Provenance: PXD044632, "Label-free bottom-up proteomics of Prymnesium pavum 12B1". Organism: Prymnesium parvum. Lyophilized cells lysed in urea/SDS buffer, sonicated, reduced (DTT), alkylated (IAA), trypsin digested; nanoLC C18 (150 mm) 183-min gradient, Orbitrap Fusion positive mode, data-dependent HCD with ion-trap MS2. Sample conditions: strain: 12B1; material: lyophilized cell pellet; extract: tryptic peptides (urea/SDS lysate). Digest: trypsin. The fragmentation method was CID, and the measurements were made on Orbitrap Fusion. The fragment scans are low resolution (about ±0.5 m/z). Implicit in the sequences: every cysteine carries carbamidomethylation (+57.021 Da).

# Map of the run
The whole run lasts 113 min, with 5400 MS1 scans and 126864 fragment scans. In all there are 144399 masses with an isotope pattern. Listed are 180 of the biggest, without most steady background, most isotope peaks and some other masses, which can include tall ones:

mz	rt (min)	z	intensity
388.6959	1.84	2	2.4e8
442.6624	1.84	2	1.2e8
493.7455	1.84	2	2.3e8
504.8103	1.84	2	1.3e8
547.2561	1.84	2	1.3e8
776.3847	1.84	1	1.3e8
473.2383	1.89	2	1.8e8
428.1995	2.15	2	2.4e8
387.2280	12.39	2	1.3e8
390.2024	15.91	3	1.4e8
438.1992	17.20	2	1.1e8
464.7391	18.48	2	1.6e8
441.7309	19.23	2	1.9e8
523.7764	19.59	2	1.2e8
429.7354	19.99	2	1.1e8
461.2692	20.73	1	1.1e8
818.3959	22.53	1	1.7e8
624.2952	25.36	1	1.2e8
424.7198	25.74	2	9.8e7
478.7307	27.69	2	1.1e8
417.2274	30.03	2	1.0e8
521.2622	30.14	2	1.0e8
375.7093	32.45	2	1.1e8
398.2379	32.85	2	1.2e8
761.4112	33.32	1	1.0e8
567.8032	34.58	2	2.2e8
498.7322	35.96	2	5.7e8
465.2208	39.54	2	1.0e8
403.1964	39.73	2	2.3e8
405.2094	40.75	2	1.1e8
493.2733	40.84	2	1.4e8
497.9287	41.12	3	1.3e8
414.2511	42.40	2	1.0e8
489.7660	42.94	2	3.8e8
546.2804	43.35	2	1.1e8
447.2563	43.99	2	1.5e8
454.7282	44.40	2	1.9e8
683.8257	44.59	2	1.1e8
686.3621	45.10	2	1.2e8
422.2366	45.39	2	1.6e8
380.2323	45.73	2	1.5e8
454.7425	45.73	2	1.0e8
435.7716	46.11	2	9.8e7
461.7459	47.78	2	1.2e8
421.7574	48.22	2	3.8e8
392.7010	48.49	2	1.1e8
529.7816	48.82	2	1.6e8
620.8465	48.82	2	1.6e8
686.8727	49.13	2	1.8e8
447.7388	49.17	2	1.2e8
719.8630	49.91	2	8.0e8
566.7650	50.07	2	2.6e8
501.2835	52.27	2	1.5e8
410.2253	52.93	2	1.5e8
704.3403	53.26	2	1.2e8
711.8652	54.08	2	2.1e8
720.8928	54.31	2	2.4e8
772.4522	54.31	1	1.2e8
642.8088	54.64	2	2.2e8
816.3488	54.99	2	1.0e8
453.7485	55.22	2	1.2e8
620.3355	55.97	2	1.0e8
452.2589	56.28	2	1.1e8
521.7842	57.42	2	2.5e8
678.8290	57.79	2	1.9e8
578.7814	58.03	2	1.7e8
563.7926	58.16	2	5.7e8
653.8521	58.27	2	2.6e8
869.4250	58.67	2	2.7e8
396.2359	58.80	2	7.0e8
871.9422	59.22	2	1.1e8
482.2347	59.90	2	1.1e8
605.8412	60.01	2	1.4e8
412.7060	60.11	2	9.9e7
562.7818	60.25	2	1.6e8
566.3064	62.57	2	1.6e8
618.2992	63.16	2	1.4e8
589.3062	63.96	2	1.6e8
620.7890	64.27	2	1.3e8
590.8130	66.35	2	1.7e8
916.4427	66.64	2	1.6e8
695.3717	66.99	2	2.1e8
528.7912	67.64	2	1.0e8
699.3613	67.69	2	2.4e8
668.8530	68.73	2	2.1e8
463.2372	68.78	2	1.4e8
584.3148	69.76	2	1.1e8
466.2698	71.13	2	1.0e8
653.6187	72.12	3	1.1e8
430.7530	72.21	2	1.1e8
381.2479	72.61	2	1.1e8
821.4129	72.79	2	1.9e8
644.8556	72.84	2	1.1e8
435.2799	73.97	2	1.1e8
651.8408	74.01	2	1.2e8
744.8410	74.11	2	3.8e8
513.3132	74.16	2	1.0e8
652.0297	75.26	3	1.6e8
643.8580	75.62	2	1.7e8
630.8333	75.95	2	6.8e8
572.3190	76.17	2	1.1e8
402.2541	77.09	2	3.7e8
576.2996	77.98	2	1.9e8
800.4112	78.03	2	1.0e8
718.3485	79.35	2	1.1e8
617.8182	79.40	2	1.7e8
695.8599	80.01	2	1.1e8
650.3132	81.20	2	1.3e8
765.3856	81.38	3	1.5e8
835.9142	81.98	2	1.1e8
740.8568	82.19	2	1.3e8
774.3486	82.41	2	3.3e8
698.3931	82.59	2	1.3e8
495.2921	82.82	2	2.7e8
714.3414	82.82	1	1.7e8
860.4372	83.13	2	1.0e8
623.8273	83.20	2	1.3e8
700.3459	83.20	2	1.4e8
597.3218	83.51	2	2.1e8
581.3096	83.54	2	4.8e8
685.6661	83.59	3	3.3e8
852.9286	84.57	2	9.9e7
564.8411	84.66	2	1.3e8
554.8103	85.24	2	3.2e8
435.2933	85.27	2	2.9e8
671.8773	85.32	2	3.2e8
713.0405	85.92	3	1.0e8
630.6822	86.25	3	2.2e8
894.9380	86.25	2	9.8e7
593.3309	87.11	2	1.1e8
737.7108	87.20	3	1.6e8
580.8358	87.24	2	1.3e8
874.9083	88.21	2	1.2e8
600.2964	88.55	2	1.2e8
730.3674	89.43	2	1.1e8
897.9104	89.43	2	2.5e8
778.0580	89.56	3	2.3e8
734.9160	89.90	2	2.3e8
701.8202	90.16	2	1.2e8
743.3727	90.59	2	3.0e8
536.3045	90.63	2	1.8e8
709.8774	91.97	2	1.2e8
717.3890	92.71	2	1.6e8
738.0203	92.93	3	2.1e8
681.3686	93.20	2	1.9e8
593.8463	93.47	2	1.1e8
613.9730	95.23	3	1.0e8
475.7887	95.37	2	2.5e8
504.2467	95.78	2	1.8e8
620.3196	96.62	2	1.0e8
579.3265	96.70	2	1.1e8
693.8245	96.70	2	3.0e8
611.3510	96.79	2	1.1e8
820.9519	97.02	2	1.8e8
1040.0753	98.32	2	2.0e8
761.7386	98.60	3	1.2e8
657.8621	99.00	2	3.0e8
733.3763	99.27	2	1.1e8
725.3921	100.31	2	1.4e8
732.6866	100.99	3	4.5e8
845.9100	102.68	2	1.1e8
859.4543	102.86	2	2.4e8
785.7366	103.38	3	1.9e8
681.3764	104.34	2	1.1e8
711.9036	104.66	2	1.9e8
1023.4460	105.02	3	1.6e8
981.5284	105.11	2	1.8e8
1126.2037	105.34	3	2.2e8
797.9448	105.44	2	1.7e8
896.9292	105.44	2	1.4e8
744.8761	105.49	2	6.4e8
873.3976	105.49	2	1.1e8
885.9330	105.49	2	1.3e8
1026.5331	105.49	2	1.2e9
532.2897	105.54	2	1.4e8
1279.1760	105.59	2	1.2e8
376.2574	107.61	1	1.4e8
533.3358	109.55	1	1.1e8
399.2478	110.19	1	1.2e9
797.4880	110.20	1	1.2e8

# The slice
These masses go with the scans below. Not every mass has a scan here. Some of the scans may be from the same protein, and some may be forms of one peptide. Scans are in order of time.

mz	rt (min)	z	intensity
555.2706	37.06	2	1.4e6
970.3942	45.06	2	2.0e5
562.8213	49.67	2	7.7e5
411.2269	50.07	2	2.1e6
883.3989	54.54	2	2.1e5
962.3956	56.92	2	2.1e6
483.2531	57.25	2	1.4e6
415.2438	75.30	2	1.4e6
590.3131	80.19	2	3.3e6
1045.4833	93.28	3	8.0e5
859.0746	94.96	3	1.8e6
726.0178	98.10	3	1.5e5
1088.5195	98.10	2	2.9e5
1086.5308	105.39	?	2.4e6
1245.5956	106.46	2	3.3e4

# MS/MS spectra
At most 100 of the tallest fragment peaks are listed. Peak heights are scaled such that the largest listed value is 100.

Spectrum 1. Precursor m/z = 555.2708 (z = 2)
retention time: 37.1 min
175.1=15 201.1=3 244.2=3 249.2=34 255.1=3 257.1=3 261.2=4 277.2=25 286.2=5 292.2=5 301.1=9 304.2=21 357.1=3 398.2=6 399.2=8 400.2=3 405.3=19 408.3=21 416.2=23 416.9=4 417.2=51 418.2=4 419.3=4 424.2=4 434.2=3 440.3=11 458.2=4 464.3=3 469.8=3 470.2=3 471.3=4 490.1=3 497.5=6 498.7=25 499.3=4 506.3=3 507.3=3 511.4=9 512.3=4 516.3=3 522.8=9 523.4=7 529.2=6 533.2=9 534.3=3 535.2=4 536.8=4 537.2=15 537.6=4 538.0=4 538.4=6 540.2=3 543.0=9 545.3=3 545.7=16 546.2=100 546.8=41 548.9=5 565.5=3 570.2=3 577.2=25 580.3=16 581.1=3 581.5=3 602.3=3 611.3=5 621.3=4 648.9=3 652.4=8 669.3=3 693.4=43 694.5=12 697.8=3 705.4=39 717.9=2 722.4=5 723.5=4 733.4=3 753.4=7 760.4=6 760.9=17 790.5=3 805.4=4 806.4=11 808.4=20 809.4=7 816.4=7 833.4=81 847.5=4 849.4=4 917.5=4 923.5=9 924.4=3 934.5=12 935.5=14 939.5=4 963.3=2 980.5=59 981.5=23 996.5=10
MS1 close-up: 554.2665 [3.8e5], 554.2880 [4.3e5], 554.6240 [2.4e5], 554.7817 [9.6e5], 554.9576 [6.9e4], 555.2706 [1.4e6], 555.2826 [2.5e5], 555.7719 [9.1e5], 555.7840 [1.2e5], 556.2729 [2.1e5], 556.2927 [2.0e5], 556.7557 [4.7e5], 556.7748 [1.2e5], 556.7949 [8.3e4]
Peak identities:
mz,ion
175.1,y1 +R
304.2,y2 +E
417.2,y3 +L
577.2,y4 +C
705.4,y5 +Q
833.4,y6 +Q
996.5,y7 +Y
498.7,y7(2+)
277.2,b2 +IY
405.3,b3 +Q
533.2,b4 +Q
693.4,b5 +C
806.4,b6 +L
935.5,b7 +E
286.2,y2-18
816.4,y6-17
408.3,y6-18(2+)
516.3,b4-17
917.5,b7-18
249.2,a2
546.2,p-18(2+)
418.2,y3 M+1
534.3,b4 M+1
694.5,b5 M+1
Possible identities:
* IYQQCLER (99%)
From: CTP synthase (AB1Y20_015170, A0AB34JXR5)

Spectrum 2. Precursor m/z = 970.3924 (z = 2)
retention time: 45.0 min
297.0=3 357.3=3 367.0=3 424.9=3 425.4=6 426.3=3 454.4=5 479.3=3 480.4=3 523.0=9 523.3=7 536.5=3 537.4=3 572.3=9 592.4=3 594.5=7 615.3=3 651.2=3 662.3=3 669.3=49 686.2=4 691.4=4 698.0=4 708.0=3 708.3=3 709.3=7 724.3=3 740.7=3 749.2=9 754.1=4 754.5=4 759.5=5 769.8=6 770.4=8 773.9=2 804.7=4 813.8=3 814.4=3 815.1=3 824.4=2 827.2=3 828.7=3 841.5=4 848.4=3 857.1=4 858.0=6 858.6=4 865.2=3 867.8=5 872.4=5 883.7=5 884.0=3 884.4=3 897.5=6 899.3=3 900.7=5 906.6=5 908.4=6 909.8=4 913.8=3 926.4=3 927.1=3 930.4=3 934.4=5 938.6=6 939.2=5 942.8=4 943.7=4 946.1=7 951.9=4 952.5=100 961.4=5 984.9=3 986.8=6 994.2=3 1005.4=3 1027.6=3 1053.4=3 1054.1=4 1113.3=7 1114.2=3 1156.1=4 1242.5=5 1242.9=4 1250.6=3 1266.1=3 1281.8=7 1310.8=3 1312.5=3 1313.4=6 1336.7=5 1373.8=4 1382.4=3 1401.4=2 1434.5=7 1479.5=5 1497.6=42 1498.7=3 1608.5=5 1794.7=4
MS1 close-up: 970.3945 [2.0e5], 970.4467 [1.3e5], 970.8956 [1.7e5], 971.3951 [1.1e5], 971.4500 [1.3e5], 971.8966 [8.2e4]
Peak identities:
mz,ion
479.3,y4
1113.3,y9
1242.5,y10 +E
1313.4,y11 +A
1497.6,y13 +PS
749.2,y13(2+)
865.2,y7-18
1382.4,y12-18
1479.5,y13-18
425.4,b4-18
426.3,b4-18 M+1
1114.2,y9 M+1
1498.7,y13 M+1
Possible identities:
* ILSEPSAEDDECDM[+15.9949]QGK (99%)
From: fructose-bisphosphatase (AB1Y20_004651, A0AB34IX64)

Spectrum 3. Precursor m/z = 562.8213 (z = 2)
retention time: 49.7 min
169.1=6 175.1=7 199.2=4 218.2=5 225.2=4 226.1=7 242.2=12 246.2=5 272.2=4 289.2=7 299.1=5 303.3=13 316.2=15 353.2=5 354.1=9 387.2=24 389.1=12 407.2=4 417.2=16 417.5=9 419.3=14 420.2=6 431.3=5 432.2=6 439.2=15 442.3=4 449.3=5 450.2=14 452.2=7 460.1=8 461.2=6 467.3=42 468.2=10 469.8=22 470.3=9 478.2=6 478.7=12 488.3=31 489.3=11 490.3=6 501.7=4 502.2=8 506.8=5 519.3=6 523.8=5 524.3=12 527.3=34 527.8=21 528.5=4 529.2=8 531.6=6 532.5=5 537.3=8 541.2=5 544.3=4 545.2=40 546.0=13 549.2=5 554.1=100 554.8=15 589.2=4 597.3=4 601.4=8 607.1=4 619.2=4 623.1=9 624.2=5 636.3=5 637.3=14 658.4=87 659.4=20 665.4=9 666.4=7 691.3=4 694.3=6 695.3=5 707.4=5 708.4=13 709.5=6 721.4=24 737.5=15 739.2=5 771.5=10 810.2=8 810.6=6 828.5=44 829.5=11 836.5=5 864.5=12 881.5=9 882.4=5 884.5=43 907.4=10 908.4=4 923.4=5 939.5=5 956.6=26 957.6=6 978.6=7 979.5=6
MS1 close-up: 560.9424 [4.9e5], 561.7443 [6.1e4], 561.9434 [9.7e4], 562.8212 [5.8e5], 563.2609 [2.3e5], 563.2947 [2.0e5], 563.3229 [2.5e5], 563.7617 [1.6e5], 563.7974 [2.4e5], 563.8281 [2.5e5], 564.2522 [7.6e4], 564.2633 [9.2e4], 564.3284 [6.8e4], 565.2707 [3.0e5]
Peak identities:
mz,ion
218.2,y2 +AK
289.2,y3 +A
417.2,y5 +GA
488.3,y6 +A
601.4,y7 +L
658.4,y8 +G
771.5,y9 +L
828.5,y10 +G
956.6,y11 +Q
478.7,y11(2+)
527.3,y12(2+) +P
169.1,b2 +AP
354.1,b4 +QG
467.3,b5 +L
524.3,b6 +G
637.3,b7 +L
708.4,b8 +A
836.5,b10 +GA
907.4,b11 +A
978.6,b12 +A
272.2,y3-17
939.5,y11-17
449.3,b5-18
450.2,b5-17
691.3,b8-17
439.2,a5
737.5,a9
554.1,p-18(2+)
468.2,b5 M+1
489.3,y6 M+1
659.4,y8 M+1
709.5,b8 M+1
829.5,y10 M+1
908.4,b11 M+1
957.6,y11 M+1
979.5,b12 M+1
Possible identities:
* APQGLGLAGAAAK (99%)
From: Uncharacterized protein (AB1Y20_022144, A0AB34JHY9)

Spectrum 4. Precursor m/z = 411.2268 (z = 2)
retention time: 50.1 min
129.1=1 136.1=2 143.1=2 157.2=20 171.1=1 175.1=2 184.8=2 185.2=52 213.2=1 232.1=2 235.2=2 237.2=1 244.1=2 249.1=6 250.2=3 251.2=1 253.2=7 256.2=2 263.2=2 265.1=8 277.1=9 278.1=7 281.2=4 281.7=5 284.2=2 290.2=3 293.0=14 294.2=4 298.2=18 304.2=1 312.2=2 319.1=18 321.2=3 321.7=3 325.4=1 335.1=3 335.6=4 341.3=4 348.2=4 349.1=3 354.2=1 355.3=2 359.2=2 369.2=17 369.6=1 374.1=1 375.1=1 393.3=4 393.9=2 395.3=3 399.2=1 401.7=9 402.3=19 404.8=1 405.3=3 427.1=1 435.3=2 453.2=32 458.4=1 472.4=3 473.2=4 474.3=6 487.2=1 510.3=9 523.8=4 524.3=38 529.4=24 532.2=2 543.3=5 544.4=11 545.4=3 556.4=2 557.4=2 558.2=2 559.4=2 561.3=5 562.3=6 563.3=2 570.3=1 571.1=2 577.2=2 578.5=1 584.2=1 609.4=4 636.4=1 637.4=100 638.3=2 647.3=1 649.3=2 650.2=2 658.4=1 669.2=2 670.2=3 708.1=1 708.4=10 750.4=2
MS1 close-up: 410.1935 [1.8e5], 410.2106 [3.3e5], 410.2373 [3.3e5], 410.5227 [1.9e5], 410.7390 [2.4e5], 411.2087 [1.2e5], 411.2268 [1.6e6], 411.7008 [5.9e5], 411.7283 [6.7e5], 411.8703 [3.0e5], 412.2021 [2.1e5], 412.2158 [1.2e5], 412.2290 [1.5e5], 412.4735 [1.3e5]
Peak identities:
mz,ion
290.2,y2 +DR
453.2,y3 +Y
524.3,y4 +A
637.4,y5 +L
319.1,y5(2+)
708.4,y6 +A
185.2,b2 +LA
298.2,b3 +L
369.2,b4 +A
157.2,a2 or y1-18
402.3,p-18(2+)
136.1,Imm-Y
638.3,y5 M+1
Possible identities:
* LALAYDR (98%)
From: Uncharacterized protein (AB1Y20_022144, A0AB34JHY9)

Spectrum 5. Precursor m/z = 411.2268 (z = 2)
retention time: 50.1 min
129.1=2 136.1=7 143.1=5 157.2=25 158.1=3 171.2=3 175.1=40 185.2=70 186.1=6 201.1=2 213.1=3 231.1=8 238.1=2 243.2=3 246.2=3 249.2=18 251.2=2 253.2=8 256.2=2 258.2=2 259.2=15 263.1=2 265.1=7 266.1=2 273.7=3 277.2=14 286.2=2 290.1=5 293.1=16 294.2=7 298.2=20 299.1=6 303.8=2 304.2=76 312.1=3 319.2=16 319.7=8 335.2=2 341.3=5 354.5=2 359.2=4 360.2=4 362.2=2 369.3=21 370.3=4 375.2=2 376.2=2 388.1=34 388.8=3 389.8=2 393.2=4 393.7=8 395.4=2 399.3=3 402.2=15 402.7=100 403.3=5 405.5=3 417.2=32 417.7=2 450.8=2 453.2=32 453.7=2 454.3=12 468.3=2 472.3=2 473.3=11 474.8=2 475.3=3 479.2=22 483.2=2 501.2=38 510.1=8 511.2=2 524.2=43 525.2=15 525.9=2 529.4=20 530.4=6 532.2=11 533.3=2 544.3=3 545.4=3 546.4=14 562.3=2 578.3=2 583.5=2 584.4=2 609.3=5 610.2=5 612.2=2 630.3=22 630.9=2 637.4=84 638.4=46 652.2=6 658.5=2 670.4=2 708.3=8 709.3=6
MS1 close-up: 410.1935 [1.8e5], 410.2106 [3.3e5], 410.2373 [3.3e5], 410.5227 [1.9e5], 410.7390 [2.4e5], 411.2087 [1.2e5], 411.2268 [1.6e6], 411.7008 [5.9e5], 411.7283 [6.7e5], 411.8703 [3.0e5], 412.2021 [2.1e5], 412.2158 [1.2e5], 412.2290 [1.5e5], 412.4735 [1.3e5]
The same precursor as scan 4 and at about the same time. Recurring here: scan 4's b3, b4, y2, y3, y4, y5, y5(2+) and y6.
Peak identities:
mz,ion
175.1,y1 +R
290.1,y2 +D
453.2,y3 +Y
524.2,y4 +A
637.4,y5 +L
319.2,y5(2+)
708.3,y6 +A
185.2,b2 +LA
298.2,b3 +L
369.3,b4 +A
532.2,b5 +Y
157.2,a2
402.7,p-18(2+)
136.1,Imm-Y
370.3,b4 M+1
525.2,y4 M+1
533.3,b5 M+1
638.4,y5 M+1
Possible identities:
* LALAYDR (99%)
From: Uncharacterized protein (AB1Y20_022144, A0AB34JHY9)

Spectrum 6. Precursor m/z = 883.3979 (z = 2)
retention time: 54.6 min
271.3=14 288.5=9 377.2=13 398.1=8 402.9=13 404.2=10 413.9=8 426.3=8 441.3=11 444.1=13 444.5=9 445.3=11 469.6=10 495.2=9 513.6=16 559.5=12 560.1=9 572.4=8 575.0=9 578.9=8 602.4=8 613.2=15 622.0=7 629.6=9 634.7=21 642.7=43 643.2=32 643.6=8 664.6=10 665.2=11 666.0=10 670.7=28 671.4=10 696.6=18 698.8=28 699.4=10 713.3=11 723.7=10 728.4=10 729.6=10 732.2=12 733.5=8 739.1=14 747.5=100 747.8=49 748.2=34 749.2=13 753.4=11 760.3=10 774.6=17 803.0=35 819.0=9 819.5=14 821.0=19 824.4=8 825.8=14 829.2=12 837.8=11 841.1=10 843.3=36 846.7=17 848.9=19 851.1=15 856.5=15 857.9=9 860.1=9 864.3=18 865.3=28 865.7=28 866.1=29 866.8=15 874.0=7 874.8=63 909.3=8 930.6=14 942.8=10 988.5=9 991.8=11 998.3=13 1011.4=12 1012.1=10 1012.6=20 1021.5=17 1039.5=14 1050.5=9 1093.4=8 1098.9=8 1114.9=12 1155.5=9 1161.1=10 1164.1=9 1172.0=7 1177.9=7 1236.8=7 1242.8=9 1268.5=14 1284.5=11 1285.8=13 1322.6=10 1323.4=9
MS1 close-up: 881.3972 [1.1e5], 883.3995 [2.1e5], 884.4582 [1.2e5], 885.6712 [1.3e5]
Peak identities:
mz,ion
444.1,y4
559.5,y5 +D
1011.4,y9
622.0,y12(2+) +GSS
747.5,y15(2+) +PGP
1021.5,b10
426.3,y4-18
728.4,y7-17
803.0,y16-18(2+)
1322.6,b13 or y13-17
874.8,p-18(2+)
Possible identities:
* [+42.0106]-TEPGPGSSEHADDGVLR (99%)
From: Cyclin N-terminal domain-containing protein (AB1Y20_011614, A0AB34IJ14)

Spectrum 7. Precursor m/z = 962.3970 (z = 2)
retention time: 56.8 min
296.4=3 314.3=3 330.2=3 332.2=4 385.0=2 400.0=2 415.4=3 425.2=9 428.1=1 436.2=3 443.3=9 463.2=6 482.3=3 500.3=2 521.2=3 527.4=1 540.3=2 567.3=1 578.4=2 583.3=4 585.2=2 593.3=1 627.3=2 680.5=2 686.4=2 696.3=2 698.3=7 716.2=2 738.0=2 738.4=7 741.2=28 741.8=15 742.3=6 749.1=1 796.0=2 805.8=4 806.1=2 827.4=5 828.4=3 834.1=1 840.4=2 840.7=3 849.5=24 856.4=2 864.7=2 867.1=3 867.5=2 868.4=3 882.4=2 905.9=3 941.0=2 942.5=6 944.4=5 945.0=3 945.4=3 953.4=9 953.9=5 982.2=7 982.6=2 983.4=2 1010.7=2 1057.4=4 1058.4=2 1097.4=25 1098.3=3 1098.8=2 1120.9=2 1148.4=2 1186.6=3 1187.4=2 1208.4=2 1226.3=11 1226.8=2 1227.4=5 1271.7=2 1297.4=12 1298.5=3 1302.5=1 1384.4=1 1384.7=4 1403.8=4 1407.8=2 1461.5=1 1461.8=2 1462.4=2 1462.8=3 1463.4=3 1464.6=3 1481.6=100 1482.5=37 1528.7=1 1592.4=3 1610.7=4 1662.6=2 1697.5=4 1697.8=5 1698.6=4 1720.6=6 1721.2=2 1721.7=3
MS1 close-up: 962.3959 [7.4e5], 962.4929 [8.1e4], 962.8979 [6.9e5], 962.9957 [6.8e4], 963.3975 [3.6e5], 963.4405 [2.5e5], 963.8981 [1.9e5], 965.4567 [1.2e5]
Relative to scan 2, this peptide measures about 15.99 Da lighter. Moved by the same mass: that scan's y4 to 463.2, y9 to 1097.4, y10 to 1226.3, y11 to 1297.4, y13 to 1481.6.
Peak identities:
mz,ion
332.2,y3 +QGK
463.2,y4 +M
738.4,y6 +CD
1097.4,y9 +DDE
1226.3,y10 +E
1297.4,y11 +A
1481.6,y13 +PS
741.2,y13(2+)
1610.7,y14 +E
805.8,y14(2+)
849.5,y15(2+) +S
905.9,y16(2+) +L
443.3,b4
540.3,b5 +P
627.3,b6 +S
698.3,b7 +A
827.4,b8 +E
942.5,b9 +D
1057.4,b10 +D
1186.6,b11 +E
1720.6,b15
1208.4,y10-18
1464.6,y13-17
425.2,b4-18
415.4,a4
953.4,p-18(2+)
828.4,b8 M+1
1058.4,b10 M+1
1098.3,y9 M+1
1298.5,y11 M+1
1482.5,y13 M+1
Possible identities:
* ILSEPSAEDDECDMQGK (99%)
From: fructose-bisphosphatase (AB1Y20_004651, A0AB34IX64)

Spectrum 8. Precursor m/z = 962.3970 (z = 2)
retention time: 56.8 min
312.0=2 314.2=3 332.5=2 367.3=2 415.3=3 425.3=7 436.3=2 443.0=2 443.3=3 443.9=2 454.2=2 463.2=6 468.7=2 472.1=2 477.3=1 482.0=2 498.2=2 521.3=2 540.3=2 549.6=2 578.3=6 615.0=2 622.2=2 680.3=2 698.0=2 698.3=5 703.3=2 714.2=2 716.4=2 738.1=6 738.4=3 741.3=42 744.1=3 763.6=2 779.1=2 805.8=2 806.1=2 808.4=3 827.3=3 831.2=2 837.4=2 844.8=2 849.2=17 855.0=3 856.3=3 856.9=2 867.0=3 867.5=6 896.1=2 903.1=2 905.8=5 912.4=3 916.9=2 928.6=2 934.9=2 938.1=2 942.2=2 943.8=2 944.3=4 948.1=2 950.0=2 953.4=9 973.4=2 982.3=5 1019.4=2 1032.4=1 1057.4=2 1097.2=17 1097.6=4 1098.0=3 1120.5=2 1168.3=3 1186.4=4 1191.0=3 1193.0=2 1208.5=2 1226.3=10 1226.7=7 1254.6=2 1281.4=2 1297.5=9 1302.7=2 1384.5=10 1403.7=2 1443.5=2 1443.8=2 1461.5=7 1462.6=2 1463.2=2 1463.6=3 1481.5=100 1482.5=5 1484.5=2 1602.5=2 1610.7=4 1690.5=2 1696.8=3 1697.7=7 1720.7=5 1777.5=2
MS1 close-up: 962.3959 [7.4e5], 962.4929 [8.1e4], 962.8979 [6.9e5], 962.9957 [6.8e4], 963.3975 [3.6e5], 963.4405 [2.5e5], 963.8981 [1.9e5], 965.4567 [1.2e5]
The same precursor as scan 7 and at about the same time. Recurring here: that scan's y6, y9, y10, y11, y13, y13(2+), y14(2+) and y15(2+).
Peak identities:
mz,ion
463.2,y4
578.3,y5 +D
738.4,y6 +C
867.5,y7 +E
982.3,y8 +D
1097.2,y9 +D
1226.3,y10 +E
1297.5,y11 +A
1384.5,y12 +S
1481.5,y13 +P
741.3,y13(2+)
805.8,y14(2+) +E
1697.7,y15 +S
849.2,y15(2+)
443.3,b4
698.3,b7 +PSA
827.3,b8 +E
1057.4,b10 +DD
1186.4,b11 +E
1461.5,b13 +CD
1720.7,b15 +MQ
1208.5,y10-18
1463.6,y13-18
425.3,b4-18
415.3,a4
953.4,p-18(2+)
1462.6,b13 M+1
1482.5,y13 M+1
Possible identities:
* ILSEPSAEDDECDMQGK (99%)
From: fructose-bisphosphatase (AB1Y20_004651, A0AB34IX64)

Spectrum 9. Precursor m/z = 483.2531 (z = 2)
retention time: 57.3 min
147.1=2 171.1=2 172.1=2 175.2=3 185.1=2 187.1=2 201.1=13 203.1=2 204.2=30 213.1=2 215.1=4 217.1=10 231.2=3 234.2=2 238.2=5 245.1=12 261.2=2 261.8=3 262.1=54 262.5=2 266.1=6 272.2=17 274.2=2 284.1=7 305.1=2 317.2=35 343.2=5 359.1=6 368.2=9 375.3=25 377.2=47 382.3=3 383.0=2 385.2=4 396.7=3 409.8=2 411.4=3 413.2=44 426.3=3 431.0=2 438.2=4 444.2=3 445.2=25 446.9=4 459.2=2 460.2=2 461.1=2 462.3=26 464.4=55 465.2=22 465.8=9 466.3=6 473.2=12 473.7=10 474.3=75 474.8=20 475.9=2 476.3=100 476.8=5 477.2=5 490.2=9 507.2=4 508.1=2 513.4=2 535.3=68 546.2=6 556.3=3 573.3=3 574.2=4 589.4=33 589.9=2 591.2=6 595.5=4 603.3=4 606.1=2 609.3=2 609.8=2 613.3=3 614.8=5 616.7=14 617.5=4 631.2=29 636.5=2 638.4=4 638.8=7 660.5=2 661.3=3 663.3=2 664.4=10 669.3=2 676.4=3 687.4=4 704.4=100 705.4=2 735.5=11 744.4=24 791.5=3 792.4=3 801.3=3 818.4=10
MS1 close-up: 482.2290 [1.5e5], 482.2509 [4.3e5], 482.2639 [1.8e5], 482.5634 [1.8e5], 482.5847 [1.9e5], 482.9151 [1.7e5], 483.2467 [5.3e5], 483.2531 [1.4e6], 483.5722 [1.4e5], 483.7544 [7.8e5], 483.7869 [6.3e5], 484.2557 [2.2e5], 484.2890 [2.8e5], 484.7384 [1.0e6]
Peak identities:
mz,ion
175.2,y1 +R
375.3,y3 +LS
476.3,y4 +T
589.4,y5 +I
704.4,y6 +D
818.4,y7 +N
377.2,b3 +FND
490.2,b4 +I
591.2,b5 +T
459.2,y4-17
245.1,b2-17
359.1,b3-18
473.2,b4-17
573.3,b5-18
574.2,b5-17
234.2,a2
462.3,a4
262.1,y2 or b2
474.3,p-18(2+)
705.4,y6 M+1
Possible identities:
* FNDITLSR (99%)
From: CTP synthase (AB1Y20_015170, A0AB34JXR5)

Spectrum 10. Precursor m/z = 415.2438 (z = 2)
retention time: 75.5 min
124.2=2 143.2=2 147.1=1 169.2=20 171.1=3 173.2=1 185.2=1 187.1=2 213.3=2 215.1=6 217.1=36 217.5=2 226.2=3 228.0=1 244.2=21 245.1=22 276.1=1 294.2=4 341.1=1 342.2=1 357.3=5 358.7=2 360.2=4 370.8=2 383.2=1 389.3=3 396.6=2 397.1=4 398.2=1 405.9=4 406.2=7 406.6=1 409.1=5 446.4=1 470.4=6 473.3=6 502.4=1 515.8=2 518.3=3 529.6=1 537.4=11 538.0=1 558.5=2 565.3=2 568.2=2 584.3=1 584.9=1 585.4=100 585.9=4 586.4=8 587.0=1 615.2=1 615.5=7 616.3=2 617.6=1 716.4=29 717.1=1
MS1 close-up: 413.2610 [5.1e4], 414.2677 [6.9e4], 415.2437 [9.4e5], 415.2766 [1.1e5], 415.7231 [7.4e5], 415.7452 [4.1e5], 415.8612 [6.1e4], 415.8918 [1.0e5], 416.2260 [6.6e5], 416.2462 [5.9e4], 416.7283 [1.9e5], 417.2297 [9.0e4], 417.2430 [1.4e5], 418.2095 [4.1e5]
Peak identities:
mz,ion
244.2,y2 +PK
357.3,y3 +I
470.4,y4 +L
585.4,y5 +D
716.4,y6 +M
245.1,b2 +IM
360.2,b3 +D
473.3,b4 +L
586.4,b5 +I
226.2,y2-18
217.1,a2
406.2,p-18(2+)
Possible identities:
* IMDLIPK (99%)
From: fructose-bisphosphatase (AB1Y20_004651, A0AB34IX64)

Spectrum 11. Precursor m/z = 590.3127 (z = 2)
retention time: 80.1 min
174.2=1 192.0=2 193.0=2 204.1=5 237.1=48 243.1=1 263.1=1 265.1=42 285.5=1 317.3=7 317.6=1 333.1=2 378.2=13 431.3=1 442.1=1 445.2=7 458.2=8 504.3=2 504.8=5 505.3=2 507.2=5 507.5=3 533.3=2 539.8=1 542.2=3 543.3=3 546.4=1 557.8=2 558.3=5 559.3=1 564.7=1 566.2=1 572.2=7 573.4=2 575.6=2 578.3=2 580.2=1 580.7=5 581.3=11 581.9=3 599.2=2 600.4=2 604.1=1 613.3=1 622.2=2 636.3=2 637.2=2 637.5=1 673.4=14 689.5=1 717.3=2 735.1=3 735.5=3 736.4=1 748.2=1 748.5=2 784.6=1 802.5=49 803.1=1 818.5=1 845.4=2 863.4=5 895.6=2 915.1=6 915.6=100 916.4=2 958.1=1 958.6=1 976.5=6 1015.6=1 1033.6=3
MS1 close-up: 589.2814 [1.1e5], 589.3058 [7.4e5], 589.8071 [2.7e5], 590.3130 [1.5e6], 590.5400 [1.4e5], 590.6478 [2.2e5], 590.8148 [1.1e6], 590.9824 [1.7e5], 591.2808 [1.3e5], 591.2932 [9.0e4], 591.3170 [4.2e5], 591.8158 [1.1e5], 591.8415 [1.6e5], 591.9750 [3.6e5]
Peak identities:
mz,ion
204.1,y2 +GK
317.3,y3 +L
445.2,y4 +Q
558.3,y5 +L
673.4,y6 +D
802.5,y7 +E
915.6,y8 +I
458.2,y8(2+)
265.1,b2 +TY
378.2,b3 +I
507.2,b4 +E
622.2,b5 +D
735.5,b6 +L
863.4,b7 +Q
976.5,b8 +L
1033.6,b9 +G
237.1,a2
581.3,p-18(2+)
559.3,y5 M+1
736.4,b6 M+1
916.4,y8 M+1
Possible identities:
* TYIEDLQLGK (99%)
From: fructose-bisphosphatase (AB1Y20_004651, A0AB34IX64)

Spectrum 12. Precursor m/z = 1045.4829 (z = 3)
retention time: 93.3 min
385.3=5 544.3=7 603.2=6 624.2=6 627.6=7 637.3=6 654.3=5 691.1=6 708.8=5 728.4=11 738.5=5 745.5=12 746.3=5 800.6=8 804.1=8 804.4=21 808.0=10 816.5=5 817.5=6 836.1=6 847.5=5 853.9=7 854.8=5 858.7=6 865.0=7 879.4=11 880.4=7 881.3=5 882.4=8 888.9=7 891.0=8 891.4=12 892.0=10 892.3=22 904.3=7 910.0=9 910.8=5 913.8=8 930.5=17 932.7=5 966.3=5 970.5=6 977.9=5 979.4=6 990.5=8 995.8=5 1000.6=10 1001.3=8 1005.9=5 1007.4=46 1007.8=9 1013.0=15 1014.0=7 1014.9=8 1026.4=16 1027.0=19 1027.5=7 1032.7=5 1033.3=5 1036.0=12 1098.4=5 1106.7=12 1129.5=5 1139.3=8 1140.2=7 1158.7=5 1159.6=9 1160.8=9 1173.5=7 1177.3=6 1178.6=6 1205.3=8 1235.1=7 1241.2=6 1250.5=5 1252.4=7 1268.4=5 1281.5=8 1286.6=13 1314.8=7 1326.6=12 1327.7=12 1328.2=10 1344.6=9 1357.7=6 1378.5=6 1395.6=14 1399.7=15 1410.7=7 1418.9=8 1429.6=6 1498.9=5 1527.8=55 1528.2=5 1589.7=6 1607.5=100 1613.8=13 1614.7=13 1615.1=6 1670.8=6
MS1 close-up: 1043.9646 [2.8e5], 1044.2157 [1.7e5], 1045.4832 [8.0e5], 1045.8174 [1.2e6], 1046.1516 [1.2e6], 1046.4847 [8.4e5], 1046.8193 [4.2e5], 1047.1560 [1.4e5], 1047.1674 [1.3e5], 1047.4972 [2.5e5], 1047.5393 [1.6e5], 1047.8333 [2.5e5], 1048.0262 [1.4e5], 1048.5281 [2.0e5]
Peak identities:
mz,ion
892.3,y9
1007.4,y10 +D
1106.7,y11 +V
1395.6,y14 +SMA
1607.5,y16 +PD
853.9,y17(2+) +V
637.3,b6
1327.7,b12
1527.8,b14 +TV
913.8,b17(2+) +PDS
1014.9,b19(2+) +MA
990.5,y10-17
1159.6,y12-18
847.5,b8-18
1410.7,b13-18
1328.2,b26-18(2+)
Possible identities:
* LKPGQLLDTDMDTVPDSMAVDSNGDGTVDK (90%)
From: fructose-bisphosphatase (AB1Y20_004651, A0AB34IX64)

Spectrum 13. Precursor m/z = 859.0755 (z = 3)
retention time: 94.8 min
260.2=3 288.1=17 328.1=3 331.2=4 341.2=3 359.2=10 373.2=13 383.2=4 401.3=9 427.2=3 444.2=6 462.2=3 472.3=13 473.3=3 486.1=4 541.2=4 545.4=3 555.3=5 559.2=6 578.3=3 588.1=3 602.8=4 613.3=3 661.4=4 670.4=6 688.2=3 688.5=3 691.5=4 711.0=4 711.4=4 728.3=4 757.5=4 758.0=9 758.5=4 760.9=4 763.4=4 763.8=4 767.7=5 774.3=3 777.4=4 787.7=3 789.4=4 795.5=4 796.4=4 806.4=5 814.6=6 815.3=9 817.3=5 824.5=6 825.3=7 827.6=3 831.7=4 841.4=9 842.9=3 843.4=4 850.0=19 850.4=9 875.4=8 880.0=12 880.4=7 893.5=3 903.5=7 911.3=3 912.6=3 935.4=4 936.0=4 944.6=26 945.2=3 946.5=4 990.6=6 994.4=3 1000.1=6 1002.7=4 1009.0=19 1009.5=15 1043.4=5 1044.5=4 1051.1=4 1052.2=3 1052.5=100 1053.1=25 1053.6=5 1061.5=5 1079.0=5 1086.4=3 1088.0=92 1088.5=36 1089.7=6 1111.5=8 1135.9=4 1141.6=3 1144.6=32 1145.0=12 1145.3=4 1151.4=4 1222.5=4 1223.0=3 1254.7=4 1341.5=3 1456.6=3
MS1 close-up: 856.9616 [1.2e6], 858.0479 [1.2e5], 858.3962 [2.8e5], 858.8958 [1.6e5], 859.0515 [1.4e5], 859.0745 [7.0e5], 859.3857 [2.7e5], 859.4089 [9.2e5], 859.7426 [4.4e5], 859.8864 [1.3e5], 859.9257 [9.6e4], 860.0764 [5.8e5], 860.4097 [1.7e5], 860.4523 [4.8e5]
Peak identities:
mz,ion
613.3,y5
728.3,y6 +D
843.4,y7 +D
990.6,y8 +F
758.0,y13(2+)
815.3,y14(2+) +D
880.0,y15(2+) +E
944.6,y16(2+) +E
1009.0,y17(2+) +E
1052.5,y18(2+) +S
1088.0,y19(2+) +A
1144.6,y20(2+) +I
288.1,b3 +MGV
401.3,b4 +I
472.3,b5 +A
559.2,b6 +S
688.5,b7 +E
817.3,b8 +E
946.5,b9 +E
1061.5,b10 +D
260.2,a3
373.2,a4
473.3,b5 M+1
Possible identities:
* MGVIASEEEDNPVDVFDDKQLPK (99%)
From: fructose-bisphosphatase (AB1Y20_004651, A0AB34IX64)

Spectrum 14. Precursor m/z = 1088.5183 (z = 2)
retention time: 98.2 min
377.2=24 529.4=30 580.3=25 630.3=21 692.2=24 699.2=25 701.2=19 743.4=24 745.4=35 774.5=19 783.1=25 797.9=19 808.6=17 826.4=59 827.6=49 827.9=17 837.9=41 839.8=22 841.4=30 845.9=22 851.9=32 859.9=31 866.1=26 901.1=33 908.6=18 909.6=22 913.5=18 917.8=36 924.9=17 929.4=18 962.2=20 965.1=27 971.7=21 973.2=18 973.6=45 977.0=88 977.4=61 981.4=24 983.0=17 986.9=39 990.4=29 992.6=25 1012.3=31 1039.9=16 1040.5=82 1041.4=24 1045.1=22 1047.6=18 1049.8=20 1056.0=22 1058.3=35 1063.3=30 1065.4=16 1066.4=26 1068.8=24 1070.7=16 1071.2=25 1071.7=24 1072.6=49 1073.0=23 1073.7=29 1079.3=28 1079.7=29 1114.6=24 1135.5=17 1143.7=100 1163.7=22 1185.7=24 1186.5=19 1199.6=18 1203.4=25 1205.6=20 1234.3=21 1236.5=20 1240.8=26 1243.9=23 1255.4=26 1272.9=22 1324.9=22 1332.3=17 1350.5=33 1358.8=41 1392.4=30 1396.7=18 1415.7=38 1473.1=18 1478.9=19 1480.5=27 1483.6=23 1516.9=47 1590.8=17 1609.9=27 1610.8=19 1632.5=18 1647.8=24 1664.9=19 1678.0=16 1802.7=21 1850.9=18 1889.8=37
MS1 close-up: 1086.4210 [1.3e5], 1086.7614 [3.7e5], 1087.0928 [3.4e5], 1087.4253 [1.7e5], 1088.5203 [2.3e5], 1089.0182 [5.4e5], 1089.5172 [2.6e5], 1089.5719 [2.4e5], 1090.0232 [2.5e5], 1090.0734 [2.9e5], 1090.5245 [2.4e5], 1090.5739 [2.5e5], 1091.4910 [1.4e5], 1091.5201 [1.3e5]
Peak identities:
mz,ion
826.4,y8
973.6,y9 +M[+15.9949]
1072.6,y10 +V
1143.7,y11 +A
1358.8,y13 +SQ
1415.7,y14 +G
1516.9,y15 +T
1203.4,b11
1350.5,b12 +M[+15.9949]
743.4,b6-18
1079.7,p-18(2+)
Possible identities:
* YYDAFTGSQAVM[+15.9949]GPEALAIR (90%)
From: fructose-bisphosphatase (AB1Y20_004651, A0AB34IX64)

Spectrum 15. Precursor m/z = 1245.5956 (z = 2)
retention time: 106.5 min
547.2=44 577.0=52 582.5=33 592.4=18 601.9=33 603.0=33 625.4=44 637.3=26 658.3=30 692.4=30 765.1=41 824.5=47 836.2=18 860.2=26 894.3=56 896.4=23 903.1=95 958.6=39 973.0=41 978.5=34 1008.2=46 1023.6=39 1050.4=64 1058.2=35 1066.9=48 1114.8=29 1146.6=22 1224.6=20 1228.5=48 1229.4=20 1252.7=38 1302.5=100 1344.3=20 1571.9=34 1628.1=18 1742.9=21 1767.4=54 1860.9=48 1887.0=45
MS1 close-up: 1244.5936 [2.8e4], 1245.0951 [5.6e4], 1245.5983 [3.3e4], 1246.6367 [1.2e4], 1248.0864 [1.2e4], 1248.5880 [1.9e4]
Peak identities: none made
Possible identities: not identified

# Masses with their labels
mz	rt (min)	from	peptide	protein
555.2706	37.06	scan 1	IYQQCLER	CTP synthase (A0AB34JXR5)
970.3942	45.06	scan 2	ILSEPSAEDDECDM[+15.9949]QGK	fructose-bisphosphatase (A0AB34IX64)
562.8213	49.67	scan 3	APQGLGLAGAAAK	Uncharacterized protein (A0AB34JHY9)
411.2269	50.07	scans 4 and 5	LALAYDR	Uncharacterized protein (A0AB34JHY9)
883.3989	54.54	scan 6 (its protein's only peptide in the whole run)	[+42.0106]-TEPGPGSSEHADDGVLR	Cyclin N-terminal domain-containing protein (A0AB34IJ14) (rests on one peptide)
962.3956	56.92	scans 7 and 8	ILSEPSAEDDECDMQGK	fructose-bisphosphatase (A0AB34IX64)
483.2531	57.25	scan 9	FNDITLSR	CTP synthase (A0AB34JXR5)
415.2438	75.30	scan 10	IMDLIPK	fructose-bisphosphatase (A0AB34IX64)
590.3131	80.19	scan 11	TYIEDLQLGK	fructose-bisphosphatase (A0AB34IX64)
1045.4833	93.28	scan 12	LKPGQLLDTDMDTVPDSMAVDSNGDGTVDK	fructose-bisphosphatase (A0AB34IX64)
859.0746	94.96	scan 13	MGVIASEEEDNPVDVFDDKQLPK	fructose-bisphosphatase (A0AB34IX64)
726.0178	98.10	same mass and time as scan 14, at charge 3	YYDAFTGSQAVM[+15.9949]GPEALAIR	fructose-bisphosphatase (A0AB34IX64)
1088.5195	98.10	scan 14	YYDAFTGSQAVM[+15.9949]GPEALAIR	fructose-bisphosphatase (A0AB34IX64)
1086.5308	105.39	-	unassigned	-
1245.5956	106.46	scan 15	unassigned	-

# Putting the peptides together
- Scans 1 and 9: 2 peptides of CTP synthase (AB1Y20_015170, A0AB34JXR5). These scans cover residues 208-215 and 224-231 of its 688 residues.
- Scans 2, 7, 8, 10, 11, 12, 13 and 14: 6 peptides of fructose-bisphosphatase (AB1Y20_004651, A0AB34IX64). These scans cover residues 134-156, 213-229, 311-320, 389-395, 417-436 and 443-472 of its 482 residues.
- Scans 3, 4 and 5: 2 peptides of Uncharacterized protein (AB1Y20_022144, A0AB34JHY9). These scans cover residues 238-244 and 267-279 of its 399 residues.